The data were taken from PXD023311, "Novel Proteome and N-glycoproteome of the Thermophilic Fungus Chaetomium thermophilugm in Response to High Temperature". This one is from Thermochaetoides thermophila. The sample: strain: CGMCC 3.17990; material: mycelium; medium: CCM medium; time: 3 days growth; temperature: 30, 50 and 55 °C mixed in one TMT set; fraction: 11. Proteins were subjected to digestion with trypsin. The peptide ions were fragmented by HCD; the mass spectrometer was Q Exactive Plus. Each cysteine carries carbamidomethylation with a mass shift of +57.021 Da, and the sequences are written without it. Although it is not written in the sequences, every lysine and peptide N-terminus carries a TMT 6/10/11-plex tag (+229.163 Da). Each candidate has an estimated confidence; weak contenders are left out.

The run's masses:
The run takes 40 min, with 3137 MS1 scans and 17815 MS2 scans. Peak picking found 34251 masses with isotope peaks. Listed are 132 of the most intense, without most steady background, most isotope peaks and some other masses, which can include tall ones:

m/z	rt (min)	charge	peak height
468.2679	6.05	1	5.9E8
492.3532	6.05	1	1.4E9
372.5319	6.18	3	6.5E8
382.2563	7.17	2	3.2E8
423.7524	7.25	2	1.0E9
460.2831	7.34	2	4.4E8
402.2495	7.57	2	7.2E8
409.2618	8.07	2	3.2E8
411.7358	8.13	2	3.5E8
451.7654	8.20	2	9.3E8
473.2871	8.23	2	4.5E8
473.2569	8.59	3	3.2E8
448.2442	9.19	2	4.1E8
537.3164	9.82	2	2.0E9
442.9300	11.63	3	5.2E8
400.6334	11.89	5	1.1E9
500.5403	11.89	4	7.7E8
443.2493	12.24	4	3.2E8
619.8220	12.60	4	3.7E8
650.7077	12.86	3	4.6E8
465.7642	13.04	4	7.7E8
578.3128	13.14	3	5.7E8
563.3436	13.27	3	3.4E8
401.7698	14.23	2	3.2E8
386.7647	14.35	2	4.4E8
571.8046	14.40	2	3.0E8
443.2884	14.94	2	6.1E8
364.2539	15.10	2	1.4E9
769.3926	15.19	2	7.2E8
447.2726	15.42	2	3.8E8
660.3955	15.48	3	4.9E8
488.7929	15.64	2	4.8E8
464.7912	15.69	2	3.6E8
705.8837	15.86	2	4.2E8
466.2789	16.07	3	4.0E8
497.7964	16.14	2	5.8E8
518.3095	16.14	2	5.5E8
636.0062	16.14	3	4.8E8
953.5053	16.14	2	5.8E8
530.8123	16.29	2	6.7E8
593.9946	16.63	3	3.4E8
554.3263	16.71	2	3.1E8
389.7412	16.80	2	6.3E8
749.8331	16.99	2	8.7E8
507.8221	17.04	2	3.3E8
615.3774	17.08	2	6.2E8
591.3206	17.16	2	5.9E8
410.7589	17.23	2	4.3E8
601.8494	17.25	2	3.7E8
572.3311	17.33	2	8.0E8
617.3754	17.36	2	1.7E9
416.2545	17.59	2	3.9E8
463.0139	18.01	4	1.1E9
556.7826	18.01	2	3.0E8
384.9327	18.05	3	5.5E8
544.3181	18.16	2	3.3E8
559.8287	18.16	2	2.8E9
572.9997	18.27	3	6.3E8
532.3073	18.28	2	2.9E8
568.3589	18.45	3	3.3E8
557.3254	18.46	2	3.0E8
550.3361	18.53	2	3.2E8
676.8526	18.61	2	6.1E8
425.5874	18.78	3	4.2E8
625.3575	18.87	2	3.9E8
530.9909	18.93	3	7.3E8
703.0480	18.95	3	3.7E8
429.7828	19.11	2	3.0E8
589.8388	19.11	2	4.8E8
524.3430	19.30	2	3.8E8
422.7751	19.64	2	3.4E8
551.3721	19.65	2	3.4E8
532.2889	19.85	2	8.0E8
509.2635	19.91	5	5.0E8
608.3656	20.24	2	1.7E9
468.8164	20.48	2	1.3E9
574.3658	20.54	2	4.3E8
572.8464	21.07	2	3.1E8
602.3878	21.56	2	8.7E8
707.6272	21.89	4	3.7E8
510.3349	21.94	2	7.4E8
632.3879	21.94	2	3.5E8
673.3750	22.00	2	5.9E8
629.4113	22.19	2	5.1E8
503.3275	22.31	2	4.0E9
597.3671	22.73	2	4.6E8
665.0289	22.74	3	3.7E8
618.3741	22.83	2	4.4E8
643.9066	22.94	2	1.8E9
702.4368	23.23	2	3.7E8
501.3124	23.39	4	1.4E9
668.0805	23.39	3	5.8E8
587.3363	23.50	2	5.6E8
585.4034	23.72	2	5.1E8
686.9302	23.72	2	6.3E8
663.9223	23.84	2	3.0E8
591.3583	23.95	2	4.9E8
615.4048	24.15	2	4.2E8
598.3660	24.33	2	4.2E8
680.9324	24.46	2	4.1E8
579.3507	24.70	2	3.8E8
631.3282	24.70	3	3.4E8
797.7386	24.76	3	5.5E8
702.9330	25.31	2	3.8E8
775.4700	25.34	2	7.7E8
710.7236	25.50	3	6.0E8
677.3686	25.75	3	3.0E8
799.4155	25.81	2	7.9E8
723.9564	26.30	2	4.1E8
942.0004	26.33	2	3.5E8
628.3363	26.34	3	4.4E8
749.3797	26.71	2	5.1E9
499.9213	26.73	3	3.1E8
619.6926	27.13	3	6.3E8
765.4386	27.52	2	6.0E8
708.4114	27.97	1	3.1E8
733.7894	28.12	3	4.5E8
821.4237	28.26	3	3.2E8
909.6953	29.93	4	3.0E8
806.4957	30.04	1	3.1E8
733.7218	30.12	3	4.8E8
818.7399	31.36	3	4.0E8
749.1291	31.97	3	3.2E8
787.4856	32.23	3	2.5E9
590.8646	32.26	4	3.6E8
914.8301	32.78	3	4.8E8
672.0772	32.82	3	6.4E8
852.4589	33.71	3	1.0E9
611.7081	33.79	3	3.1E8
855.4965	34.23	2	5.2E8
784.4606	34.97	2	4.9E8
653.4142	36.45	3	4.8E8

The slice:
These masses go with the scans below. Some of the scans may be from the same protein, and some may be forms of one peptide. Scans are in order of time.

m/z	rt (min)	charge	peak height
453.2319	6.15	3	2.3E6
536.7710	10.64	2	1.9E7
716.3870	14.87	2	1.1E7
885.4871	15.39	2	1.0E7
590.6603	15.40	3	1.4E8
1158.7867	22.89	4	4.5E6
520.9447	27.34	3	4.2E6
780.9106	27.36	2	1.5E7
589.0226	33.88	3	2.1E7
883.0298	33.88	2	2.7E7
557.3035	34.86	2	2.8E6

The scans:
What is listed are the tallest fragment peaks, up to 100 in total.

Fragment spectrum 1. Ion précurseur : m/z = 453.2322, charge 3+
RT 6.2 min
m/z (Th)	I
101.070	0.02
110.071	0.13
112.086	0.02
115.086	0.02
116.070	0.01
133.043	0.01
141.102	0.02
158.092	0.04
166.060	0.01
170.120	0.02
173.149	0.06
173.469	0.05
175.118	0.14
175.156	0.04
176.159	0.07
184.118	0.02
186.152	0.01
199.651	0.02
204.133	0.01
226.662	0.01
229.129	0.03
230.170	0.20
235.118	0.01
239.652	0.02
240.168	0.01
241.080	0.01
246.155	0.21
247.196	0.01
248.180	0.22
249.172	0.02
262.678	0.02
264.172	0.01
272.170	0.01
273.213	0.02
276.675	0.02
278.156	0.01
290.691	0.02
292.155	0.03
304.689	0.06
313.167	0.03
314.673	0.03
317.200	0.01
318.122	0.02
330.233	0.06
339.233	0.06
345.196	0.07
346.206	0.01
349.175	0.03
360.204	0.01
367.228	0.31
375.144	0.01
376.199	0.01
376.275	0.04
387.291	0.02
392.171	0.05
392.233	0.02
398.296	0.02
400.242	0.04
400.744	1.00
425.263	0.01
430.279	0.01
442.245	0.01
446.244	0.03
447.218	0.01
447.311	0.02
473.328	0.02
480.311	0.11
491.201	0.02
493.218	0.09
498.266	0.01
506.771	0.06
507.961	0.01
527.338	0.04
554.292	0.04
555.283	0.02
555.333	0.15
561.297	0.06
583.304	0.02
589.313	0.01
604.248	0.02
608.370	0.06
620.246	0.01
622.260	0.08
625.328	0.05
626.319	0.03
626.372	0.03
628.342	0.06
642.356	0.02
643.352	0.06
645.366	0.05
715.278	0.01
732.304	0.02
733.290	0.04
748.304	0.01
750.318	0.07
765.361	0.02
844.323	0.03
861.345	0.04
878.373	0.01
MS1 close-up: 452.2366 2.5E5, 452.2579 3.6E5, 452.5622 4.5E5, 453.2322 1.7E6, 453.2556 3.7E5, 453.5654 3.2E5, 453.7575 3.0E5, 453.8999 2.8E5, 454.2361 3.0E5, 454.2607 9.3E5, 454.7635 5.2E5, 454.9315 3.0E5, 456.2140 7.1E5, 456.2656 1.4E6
Ranking: {"HIQQETGCR": 0.99}
Identified fragments: Imm-Q at 101.070, Imm-H at 110.071, Imm-R-17 at 112.086, Imm-C(cam) at 133.043, y1-17 at 158.092, y1 at 175.118, b1^2 at 184.118, cleaved tag at 230.170, b3^2 at 304.689, y2-17 at 318.122, a1 at 339.233, b4-17^2 at 360.204, b1 at 367.228, y3-17 at 375.144, y3 at 392.171, b2 at 480.311, y4 at 493.218, y5-18 at 604.248, b3 at 608.370, y5 at 622.260, y6-18 at 732.304, y6-17 at 733.290, y6 at 750.318, y7-17 at 861.345, y7 at 878.373

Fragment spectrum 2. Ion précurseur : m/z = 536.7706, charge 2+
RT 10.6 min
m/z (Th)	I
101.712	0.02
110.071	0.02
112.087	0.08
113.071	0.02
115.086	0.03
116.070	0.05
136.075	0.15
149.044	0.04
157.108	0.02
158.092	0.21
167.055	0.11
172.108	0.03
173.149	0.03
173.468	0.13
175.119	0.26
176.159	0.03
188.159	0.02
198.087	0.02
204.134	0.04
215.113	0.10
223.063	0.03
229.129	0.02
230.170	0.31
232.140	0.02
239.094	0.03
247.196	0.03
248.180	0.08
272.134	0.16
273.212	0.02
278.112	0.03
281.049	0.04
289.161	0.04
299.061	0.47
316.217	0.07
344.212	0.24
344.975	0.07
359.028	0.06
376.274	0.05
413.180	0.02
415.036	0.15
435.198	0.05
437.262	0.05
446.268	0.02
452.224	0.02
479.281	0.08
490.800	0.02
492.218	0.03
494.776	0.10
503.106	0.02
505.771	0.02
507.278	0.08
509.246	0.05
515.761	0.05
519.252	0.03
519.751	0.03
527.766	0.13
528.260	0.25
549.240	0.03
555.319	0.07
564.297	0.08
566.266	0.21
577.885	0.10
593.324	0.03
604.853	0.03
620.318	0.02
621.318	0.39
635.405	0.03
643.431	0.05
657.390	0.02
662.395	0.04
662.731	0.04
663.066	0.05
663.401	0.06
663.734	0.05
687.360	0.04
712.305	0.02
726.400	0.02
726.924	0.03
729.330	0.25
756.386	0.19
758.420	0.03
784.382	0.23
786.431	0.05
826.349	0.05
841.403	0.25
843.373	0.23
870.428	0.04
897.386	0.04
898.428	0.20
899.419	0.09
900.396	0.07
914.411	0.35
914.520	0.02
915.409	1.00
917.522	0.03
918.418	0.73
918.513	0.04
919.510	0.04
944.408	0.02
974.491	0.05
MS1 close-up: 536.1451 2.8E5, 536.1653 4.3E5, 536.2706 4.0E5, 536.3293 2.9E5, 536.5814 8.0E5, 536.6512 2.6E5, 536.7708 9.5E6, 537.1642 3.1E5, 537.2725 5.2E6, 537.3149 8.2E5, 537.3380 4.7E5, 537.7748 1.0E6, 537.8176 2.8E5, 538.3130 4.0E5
Ranking: {"NYGGYGGR": 0.99}
Identified fragments: Imm-R-17 at 112.087, Imm-Y at 136.075, y1-18 at 157.108, y1-17 at 158.092, y1 at 175.119, y2-17 at 215.113, cleaved tag at 230.170, y2 at 232.140, y3-17 at 272.134, int YGG at 278.112, y3 at 289.161, a1 at 316.217, b1 at 344.212, y4-17 at 435.198, y4 at 452.224, a2 at 479.281, y5-17 at 492.218, b2 at 507.278, y5 at 509.246, parent-18^2 at 527.766, parent-17^2 at 528.260, y6-17 at 549.240, b3 at 564.297, y6 at 566.266, a4 at 593.324, b4 at 621.318, y7-17 at 712.305, y7 at 729.330, a5 at 756.386, b5 at 784.382, b6 at 841.403, a7 at 870.428, b7 at 898.428

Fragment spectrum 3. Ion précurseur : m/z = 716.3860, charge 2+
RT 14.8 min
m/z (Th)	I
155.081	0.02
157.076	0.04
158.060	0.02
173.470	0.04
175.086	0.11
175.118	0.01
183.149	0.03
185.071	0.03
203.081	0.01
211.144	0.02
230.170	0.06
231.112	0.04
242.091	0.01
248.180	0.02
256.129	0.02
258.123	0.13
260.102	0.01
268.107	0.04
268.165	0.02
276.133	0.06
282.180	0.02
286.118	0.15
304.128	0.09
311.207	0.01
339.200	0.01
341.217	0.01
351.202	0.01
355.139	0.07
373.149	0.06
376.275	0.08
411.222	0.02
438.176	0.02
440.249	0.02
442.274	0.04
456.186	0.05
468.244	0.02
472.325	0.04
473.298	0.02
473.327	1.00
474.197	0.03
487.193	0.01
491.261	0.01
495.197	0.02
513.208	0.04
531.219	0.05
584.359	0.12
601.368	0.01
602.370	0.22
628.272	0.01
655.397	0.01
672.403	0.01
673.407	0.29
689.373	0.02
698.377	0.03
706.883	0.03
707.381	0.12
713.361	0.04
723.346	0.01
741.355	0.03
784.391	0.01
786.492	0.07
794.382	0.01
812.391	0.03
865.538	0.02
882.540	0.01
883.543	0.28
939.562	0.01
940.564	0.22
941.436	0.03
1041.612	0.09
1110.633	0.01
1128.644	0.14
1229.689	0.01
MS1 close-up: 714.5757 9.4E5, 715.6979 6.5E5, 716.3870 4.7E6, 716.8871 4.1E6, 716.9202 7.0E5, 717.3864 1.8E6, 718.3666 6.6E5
Ranking: no peptide assigned

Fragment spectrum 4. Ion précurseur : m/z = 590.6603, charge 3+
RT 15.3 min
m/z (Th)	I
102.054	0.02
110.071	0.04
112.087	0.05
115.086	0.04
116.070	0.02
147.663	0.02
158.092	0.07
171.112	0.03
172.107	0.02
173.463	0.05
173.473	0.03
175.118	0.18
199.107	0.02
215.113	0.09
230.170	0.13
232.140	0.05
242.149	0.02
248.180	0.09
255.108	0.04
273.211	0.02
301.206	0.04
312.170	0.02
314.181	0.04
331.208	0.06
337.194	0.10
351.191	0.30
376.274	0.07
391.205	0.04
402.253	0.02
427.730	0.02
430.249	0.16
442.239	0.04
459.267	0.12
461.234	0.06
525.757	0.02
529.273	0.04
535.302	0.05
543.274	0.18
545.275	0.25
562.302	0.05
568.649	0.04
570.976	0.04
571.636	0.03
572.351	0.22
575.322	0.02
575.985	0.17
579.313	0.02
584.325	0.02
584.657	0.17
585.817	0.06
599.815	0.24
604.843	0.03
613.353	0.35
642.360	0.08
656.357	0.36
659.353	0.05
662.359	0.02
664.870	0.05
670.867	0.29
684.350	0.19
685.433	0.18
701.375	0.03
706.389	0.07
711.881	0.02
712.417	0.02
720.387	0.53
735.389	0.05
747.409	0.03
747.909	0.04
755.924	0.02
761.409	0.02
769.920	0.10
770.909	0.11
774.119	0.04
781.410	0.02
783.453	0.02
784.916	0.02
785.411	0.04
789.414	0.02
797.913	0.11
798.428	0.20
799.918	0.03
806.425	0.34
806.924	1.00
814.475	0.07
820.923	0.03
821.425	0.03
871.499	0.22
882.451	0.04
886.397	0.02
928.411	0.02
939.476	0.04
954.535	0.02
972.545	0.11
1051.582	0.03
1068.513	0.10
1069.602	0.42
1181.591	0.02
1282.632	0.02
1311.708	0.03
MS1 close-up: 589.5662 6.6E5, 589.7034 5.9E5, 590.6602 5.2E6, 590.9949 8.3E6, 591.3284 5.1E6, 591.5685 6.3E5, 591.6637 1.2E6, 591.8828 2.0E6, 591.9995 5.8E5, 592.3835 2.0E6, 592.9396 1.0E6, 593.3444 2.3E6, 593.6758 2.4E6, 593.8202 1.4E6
Ranking: {"AEDRPTGEILQVGR": 0.99}
Identified fragments: Imm-E at 102.054, Imm-R-17 at 112.087, y1-17 at 158.092, int PT-28 at 171.112, y1 at 175.118, int PT at 199.107, y2-17 at 215.113, cleaved tag at 230.170, y2 at 232.140, int LQ at 242.149, a1 at 273.211, b1 at 301.206, y3-17 at 314.181, y3 at 331.208, b4^2 at 351.191, b5-17^2 at 391.205, a2 at 402.253, b2 at 430.249, y4-17 at 442.239, y4 at 459.267, y10^2 at 535.302, b8^2 at 543.274, b3 at 545.275, y5 at 572.351, parent-18^3 at 584.657, b9^2 at 599.815, y11-17^2 at 604.843, y11^2 at 613.353, b10^2 at 656.357, y12-17^2 at 662.359, y12^2 at 670.867, b4-17 at 684.350, y6 at 685.433, b4 at 701.375, b11^2 at 720.387, y13^2 at 735.389, b12-17^2 at 761.409, b12^2 at 769.920, b5 at 798.428, y7 at 814.475, y8 at 871.499, b6-17 at 882.451, b7-17 at 939.476, y9-18 at 954.535, y9 at 972.545, y10-18 at 1051.582, b8-17 at 1068.513, y10 at 1069.602, b9-17 at 1181.591, b10 at 1311.708

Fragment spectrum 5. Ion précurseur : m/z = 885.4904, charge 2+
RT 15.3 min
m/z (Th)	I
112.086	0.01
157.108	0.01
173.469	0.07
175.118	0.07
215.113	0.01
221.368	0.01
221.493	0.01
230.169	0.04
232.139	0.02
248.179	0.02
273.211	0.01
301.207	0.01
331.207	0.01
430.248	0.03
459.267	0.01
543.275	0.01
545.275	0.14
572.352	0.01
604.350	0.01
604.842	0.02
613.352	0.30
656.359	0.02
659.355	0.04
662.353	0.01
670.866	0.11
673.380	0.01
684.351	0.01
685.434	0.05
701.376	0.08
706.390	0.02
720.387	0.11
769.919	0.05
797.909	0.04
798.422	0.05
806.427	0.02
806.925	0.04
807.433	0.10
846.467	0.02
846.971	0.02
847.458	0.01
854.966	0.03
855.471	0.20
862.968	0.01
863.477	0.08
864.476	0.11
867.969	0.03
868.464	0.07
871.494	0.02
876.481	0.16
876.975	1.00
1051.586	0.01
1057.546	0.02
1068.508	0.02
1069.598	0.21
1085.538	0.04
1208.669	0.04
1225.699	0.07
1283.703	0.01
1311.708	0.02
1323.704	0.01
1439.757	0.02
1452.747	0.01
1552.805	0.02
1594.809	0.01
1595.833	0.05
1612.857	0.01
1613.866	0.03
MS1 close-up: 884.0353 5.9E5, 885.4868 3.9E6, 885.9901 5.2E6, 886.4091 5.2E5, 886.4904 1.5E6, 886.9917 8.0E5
Same neutral mass as scan 4, at another charge and at about the same time. The peaks in common include scan 4's y3, y4, y5, y6, y8, y10, y11^2 and y12^2.
Ranking: {"AEDRPTGEILQVGR": 0.99}
Identified fragments: Imm-R-17 at 112.086, y1-18 at 157.108, y1 at 175.118, y2-17 at 215.113, cleaved tag at 230.169, y2 at 232.139, a1 at 273.211, b1 at 301.207, y3 at 331.207, b2 at 430.248, y4 at 459.267, b8^2 at 543.275, b3 at 545.275, y5 at 572.352, y11-18^2 at 604.350, y11-17^2 at 604.842, y11^2 at 613.352, b10^2 at 656.359, y12-17^2 at 662.353, y12^2 at 670.866, a4 at 673.380, b4-17 at 684.351, y6 at 685.434, b4 at 701.376, b11^2 at 720.387, b12^2 at 769.919, b5 at 798.422, y8 at 871.494, parent-18^2 at 876.481, parent-17^2 at 876.975, y10-18 at 1051.586, a8 at 1057.546, b8-17 at 1068.508, y10 at 1069.598, b8 at 1085.538, y11-17 at 1208.669, y11 at 1225.699, b10 at 1311.708, y12-17 at 1323.704, b11 at 1439.757, y13-17 at 1452.747

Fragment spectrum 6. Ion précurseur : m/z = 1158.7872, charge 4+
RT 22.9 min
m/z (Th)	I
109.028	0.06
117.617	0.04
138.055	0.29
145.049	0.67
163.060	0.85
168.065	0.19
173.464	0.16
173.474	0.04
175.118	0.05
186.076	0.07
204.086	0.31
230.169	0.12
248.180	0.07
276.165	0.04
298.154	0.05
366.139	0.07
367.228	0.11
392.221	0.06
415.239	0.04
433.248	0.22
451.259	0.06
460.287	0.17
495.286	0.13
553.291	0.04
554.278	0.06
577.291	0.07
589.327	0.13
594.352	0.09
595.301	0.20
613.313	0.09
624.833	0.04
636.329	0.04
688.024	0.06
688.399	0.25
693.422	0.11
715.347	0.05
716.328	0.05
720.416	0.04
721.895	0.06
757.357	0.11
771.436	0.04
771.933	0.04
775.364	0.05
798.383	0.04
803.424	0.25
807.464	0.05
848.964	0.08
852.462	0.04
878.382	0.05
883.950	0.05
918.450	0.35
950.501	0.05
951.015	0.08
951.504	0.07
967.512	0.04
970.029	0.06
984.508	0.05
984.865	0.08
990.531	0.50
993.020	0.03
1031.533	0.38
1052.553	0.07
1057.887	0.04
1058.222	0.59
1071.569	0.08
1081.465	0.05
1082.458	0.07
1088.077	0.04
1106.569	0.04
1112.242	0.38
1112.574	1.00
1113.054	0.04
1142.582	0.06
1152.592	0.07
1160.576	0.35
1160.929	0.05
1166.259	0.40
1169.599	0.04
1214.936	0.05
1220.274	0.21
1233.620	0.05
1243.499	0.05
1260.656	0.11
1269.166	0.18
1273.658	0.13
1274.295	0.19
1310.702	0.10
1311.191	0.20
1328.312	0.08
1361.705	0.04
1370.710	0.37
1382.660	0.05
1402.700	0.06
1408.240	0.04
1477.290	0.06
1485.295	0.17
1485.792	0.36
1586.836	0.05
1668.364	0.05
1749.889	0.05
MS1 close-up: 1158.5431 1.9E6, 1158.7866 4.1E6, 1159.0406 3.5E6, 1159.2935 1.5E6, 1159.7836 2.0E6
Ranking: {"HQVVNVTQEIEIDDVEALTR, glycosylated (about 2093 Da of glycan, composition uncertain), taking the precursor as the M+2 isotope peak": 0.90}
Identified fragments: ox HexNAc fragment at 138.055, ox HexNAc-2H2O at 168.065, y1 at 175.118, ox HexNAc-H2O at 186.076, ox HexNAc at 204.086, cleaved tag at 230.169, y2 at 276.165, ox HexHexNAc at 366.139, b1 at 367.228, y4 at 460.287, b2 at 495.286, y5 at 589.327, b3 at 594.352, y6 at 688.399, b4 at 693.422, y7 at 803.424, b5 at 807.464, y8 at 918.450, y9 at 1031.533, y10 at 1160.576, Y0^2 at 1269.166, y11 at 1273.658, Y1^2 at 1370.710, y12 at 1402.700

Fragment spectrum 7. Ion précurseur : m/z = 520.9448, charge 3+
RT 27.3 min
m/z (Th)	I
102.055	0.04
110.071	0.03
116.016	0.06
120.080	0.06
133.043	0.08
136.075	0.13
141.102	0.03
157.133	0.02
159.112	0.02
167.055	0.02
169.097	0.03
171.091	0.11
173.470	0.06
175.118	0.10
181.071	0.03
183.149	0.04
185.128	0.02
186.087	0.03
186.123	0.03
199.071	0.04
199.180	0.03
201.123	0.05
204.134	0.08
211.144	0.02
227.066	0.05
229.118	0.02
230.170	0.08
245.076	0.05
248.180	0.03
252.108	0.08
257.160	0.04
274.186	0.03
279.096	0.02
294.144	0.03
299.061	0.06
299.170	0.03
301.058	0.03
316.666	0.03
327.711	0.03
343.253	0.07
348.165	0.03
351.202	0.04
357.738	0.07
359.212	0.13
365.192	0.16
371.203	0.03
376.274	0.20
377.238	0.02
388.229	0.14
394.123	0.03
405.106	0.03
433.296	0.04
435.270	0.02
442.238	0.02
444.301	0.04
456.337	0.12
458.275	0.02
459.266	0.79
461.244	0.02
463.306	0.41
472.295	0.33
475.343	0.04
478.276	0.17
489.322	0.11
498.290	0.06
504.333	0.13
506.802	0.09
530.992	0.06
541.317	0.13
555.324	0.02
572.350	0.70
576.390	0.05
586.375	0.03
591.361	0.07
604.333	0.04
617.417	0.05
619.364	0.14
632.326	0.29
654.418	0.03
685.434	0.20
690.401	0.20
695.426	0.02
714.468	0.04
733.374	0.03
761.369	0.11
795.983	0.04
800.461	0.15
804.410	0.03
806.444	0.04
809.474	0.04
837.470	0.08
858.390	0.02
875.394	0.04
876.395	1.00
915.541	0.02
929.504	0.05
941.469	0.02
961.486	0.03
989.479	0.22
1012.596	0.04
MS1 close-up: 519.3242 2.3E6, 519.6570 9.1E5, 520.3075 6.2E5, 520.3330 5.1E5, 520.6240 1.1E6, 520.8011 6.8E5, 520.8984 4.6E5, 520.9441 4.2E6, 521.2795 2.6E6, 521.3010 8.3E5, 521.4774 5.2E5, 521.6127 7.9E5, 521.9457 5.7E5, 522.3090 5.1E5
Ranking: {"ELCEDLLANVR": 0.99}
Identified fragments: Imm-E at 102.055, Imm-C(cam) at 133.043, int LA-28 at 157.133, y1 at 175.118, int LA at 185.128, int AN at 186.087, int DL-28 at 201.123, int ED-18 at 227.066, int DL at 229.118, cleaved tag at 230.170, int ED at 245.076, y2-17 at 257.160, y2 at 274.186, int LAN at 299.170, b1 at 359.212, y3-17 at 371.203, y3 at 388.229, int CED at 405.106, y4-17 at 442.238, a2 at 444.301, y4 at 459.266, b2 at 472.295, y5-17 at 555.324, y5 at 572.350, a3 at 604.333, b3 at 632.326, y6 at 685.434, a4 at 733.374, b4 at 761.369, y7 at 800.461, b5-18 at 858.390, b5 at 876.395, y8 at 929.504, a6 at 961.486, b6 at 989.479

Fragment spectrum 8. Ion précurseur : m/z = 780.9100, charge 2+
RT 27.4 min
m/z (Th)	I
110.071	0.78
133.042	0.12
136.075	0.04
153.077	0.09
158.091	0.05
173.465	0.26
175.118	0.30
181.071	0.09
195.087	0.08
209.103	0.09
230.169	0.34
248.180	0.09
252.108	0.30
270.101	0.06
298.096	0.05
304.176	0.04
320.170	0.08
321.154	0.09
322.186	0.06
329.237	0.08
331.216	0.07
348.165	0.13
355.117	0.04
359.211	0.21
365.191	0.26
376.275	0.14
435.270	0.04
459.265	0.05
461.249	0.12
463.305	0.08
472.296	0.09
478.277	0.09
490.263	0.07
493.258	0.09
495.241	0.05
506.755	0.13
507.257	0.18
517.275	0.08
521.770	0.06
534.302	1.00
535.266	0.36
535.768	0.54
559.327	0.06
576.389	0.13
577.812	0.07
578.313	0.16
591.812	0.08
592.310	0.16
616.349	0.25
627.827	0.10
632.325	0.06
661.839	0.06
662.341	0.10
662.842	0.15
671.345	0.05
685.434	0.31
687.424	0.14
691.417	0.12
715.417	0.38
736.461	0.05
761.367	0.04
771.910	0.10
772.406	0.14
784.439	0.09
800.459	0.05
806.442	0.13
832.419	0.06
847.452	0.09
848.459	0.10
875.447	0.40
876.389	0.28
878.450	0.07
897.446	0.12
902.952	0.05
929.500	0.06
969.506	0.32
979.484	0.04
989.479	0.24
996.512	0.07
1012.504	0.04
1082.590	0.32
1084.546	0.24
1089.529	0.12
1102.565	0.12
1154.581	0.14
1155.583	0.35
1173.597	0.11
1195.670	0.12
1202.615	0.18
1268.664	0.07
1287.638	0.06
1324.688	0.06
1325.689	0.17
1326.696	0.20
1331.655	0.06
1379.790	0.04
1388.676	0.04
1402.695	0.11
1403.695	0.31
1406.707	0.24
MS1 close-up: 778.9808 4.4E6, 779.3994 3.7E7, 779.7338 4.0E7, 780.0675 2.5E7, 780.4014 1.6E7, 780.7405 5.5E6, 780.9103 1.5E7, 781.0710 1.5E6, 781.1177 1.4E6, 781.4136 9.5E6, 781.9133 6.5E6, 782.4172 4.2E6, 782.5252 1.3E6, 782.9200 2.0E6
The same neutral mass as scan 7, at another charge and at about the same time. Recurring here: that scan's b4, b5, b6, y1, y4, y6, y7 and y8.
Ranking: {"ELCEDLLANVR": 0.90}
Identified fragments: Imm-C(cam) at 133.042, y1-17 at 158.091, y1 at 175.118, cleaved tag at 230.169, a1 at 331.216, b1 at 359.211, y4 at 459.265, b2 at 472.296, b3 at 632.325, y6 at 685.434, b4 at 761.367, parent-18^2 at 771.910, parent-17^2 at 772.406, y7 at 800.459, b5 at 876.389, y8 at 929.500, b6 at 989.479, b7-18 at 1084.546, y9 at 1089.529, b7 at 1102.565, b8-18 at 1155.583, b8 at 1173.597, y10 at 1202.615, b9 at 1287.638
Likely co-fragmented peptide: VTEGVCHGIASVFTDPVYR [z=3] - y4 at 534.302, b3 at 559.327, b4 at 616.349, b5 at 715.417, b6 at 875.447, y7 at 897.446, y8 at 996.512, b7 at 1012.504, y10 at 1154.581, y12 at 1324.688

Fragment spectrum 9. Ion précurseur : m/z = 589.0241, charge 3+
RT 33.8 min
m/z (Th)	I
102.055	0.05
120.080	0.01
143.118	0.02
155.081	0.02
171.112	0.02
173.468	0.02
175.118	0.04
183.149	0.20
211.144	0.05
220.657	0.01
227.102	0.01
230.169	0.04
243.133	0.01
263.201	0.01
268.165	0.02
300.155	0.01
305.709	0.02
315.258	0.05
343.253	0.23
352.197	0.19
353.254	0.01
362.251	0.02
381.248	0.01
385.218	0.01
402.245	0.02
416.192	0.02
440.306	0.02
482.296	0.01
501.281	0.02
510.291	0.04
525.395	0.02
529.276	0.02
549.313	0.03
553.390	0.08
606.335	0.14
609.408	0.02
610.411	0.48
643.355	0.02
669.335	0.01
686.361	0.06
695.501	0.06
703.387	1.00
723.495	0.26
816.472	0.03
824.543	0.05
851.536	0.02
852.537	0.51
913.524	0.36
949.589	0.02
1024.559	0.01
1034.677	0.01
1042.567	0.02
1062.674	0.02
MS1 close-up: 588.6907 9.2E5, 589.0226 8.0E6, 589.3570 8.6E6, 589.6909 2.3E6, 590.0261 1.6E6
Ranking: {"IPIGLEPIPGFNLR": 0.99}
Identified fragments: Imm-E at 102.055, Imm-F at 120.080, int IG-28 at 143.118, int PG at 155.081, int IG at 171.112, y1 at 175.118, int PI-28 at 183.149, int PI at 211.144, int EP at 227.102, cleaved tag at 230.169, int LE at 243.133, int PIG at 268.165, int GLE at 300.155, a1 at 315.258, b1 at 343.253, y6^2 at 352.197, int PIGL at 381.248, y3-17 at 385.218, y3 at 402.245, int PGFN at 416.192, b2 at 440.306, int PIGLE at 510.291, a3 at 525.395, int PGFNL at 529.276, y4 at 549.313, b3 at 553.390, y5 at 606.335, b4 at 610.411, y6-17 at 686.361, a5 at 695.501, y6 at 703.387, b5 at 723.495, y7 at 816.472, a6 at 824.543, b6 at 852.537, y8 at 913.524, b7 at 949.589, y9-18 at 1024.559, a8 at 1034.677, y9 at 1042.567, b8 at 1062.674

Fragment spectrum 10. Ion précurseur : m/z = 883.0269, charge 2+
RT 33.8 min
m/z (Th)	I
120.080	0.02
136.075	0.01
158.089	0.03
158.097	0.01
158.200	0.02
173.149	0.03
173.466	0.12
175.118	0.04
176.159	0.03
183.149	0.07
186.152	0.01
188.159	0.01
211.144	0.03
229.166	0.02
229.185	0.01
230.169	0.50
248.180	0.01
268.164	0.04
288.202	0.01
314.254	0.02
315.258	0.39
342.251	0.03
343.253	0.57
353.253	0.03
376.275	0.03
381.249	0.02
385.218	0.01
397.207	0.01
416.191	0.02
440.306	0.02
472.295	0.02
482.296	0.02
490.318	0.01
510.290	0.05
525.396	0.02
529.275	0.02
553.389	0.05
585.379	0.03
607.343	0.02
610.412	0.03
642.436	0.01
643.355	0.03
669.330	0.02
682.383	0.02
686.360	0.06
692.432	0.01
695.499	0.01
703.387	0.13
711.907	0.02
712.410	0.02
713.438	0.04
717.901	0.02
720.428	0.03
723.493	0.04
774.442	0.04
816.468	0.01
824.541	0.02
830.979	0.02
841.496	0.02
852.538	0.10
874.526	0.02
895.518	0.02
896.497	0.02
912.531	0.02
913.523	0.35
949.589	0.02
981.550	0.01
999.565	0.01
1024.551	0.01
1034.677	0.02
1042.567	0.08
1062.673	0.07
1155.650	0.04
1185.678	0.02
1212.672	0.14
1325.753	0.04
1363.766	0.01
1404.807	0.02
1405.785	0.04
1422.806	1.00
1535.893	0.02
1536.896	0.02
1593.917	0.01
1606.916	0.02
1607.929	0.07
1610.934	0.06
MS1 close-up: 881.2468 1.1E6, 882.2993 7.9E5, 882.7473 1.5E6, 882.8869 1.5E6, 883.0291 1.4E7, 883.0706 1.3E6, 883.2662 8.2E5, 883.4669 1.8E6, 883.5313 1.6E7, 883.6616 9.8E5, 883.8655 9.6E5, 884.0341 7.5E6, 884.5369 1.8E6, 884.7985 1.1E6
The same neutral mass as scan 9, in a different charge state and at about the same time. Recurring here: that scan's b6, b7, b8, y1, y6, y7, y8 and y9.
Ranking: {"IPIGLEPIPGFNLR": 0.99}
Identified fragments: Imm-F at 120.080, y1 at 175.118, int PI-28 at 183.149, int PI at 211.144, cleaved tag at 230.169, int PIG at 268.164, y2 at 288.202, a1 at 315.258, b1 at 343.253, int PIGL at 381.249, y3-17 at 385.218, int GLEP at 397.207, int PGFN at 416.191, b2 at 440.306, int PIGLE at 510.290, a3 at 525.396, int PGFNL at 529.275, b3 at 553.389, int PIGLEP at 607.343, b4 at 610.412, y6-17 at 686.360, a5 at 695.499, y6 at 703.387, y13^2 at 711.907, y13^2 iso1 at 712.410, b5 at 723.493, y7 at 816.468, a6 at 824.541, b6 at 852.538, y8-17 at 896.497, y8 at 913.523, b7 at 949.589, y9-18 at 1024.551, a8 at 1034.677, y9 at 1042.567, b8 at 1062.673, y10 at 1155.650, y11 at 1212.672, y12 at 1325.753, y13-18 at 1404.807, y13-17 at 1405.785, y13 at 1422.806

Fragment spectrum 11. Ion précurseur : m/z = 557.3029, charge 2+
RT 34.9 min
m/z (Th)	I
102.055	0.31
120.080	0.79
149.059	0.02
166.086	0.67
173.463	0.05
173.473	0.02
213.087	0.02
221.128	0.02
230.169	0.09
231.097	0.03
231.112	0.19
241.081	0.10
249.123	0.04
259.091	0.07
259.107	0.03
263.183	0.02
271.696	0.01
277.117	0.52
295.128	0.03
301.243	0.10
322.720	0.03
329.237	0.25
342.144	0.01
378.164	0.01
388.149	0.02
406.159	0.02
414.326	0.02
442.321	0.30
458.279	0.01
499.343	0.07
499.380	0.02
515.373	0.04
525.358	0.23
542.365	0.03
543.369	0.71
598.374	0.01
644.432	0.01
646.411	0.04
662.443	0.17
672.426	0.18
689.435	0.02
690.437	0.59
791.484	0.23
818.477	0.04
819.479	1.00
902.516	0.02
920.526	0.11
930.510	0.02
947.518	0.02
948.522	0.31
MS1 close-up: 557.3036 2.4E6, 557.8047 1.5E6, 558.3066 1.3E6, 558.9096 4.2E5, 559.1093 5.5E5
Ranking: {"VLTFEEF": 0.99}
Identified fragments: Imm-E at 102.055, Imm-F at 120.080, y1 at 166.086, int TF-28 at 221.128, cleaved tag at 230.169, int EE-28 at 231.097, int TF-18 at 231.112, int EE-18 at 241.081, int TF at 249.123, int EE at 259.091, y2-18 at 277.117, y2 at 295.128, a1 at 301.243, b1 at 329.237, int TFE at 378.164, y3-18 at 406.159, a2 at 414.326, b2 at 442.321, a3 at 515.373, b3-18 at 525.358, b3 at 543.369, a4 at 662.443, b4-18 at 672.426, b4 at 690.437, a5 at 791.484, b5 at 819.479, a6 at 920.526, b6-18 at 930.510, b6 at 948.522

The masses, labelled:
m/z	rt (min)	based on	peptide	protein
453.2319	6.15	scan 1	HIQQETGCR	K Homology domain-containing protein (G0S047)
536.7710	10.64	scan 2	NYGGYGGR	K Homology domain-containing protein (G0S047)
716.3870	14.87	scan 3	unknown	-
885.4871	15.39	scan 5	AEDRPTGEILQVGR	Uncharacterized protein (G0SEX8)
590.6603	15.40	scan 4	AEDRPTGEILQVGR	Uncharacterized protein (G0SEX8)
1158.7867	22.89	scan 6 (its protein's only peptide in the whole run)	HQVVNVTQEIEIDDVEALTR, glycosylated (about 2093 Da of glycan, composition uncertain), taking the precursor as the M+2 isotope peak	Uncharacterized protein (G0RZP6) (rests on one peptide)
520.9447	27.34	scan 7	ELCEDLLANVR	K Homology domain-containing protein (G0S047)
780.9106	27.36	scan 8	ELCEDLLANVR	K Homology domain-containing protein (G0S047)
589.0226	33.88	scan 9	IPIGLEPIPGFNLR	K Homology domain-containing protein (G0S047)
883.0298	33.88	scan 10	IPIGLEPIPGFNLR	K Homology domain-containing protein (G0S047)
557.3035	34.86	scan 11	VLTFEEF	Uncharacterized protein (G0SEX8)

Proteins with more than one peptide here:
- Scans 1, 2, 7, 8, 9 and 10: 4 peptides of K Homology domain-containing protein (CTHT_0008720, G0S047, Chaetomium thermophilum). These scans cover residues 245-258, 271-279, 319-329 and 342-349 of its 852 residues.
- Scans 4, 5 and 11: 2 peptides of Uncharacterized protein (CTHT_0060070, G0SEX8, Chaetomium thermophilum). These scans cover residues 62-68 and 322-335 of its 339 residues.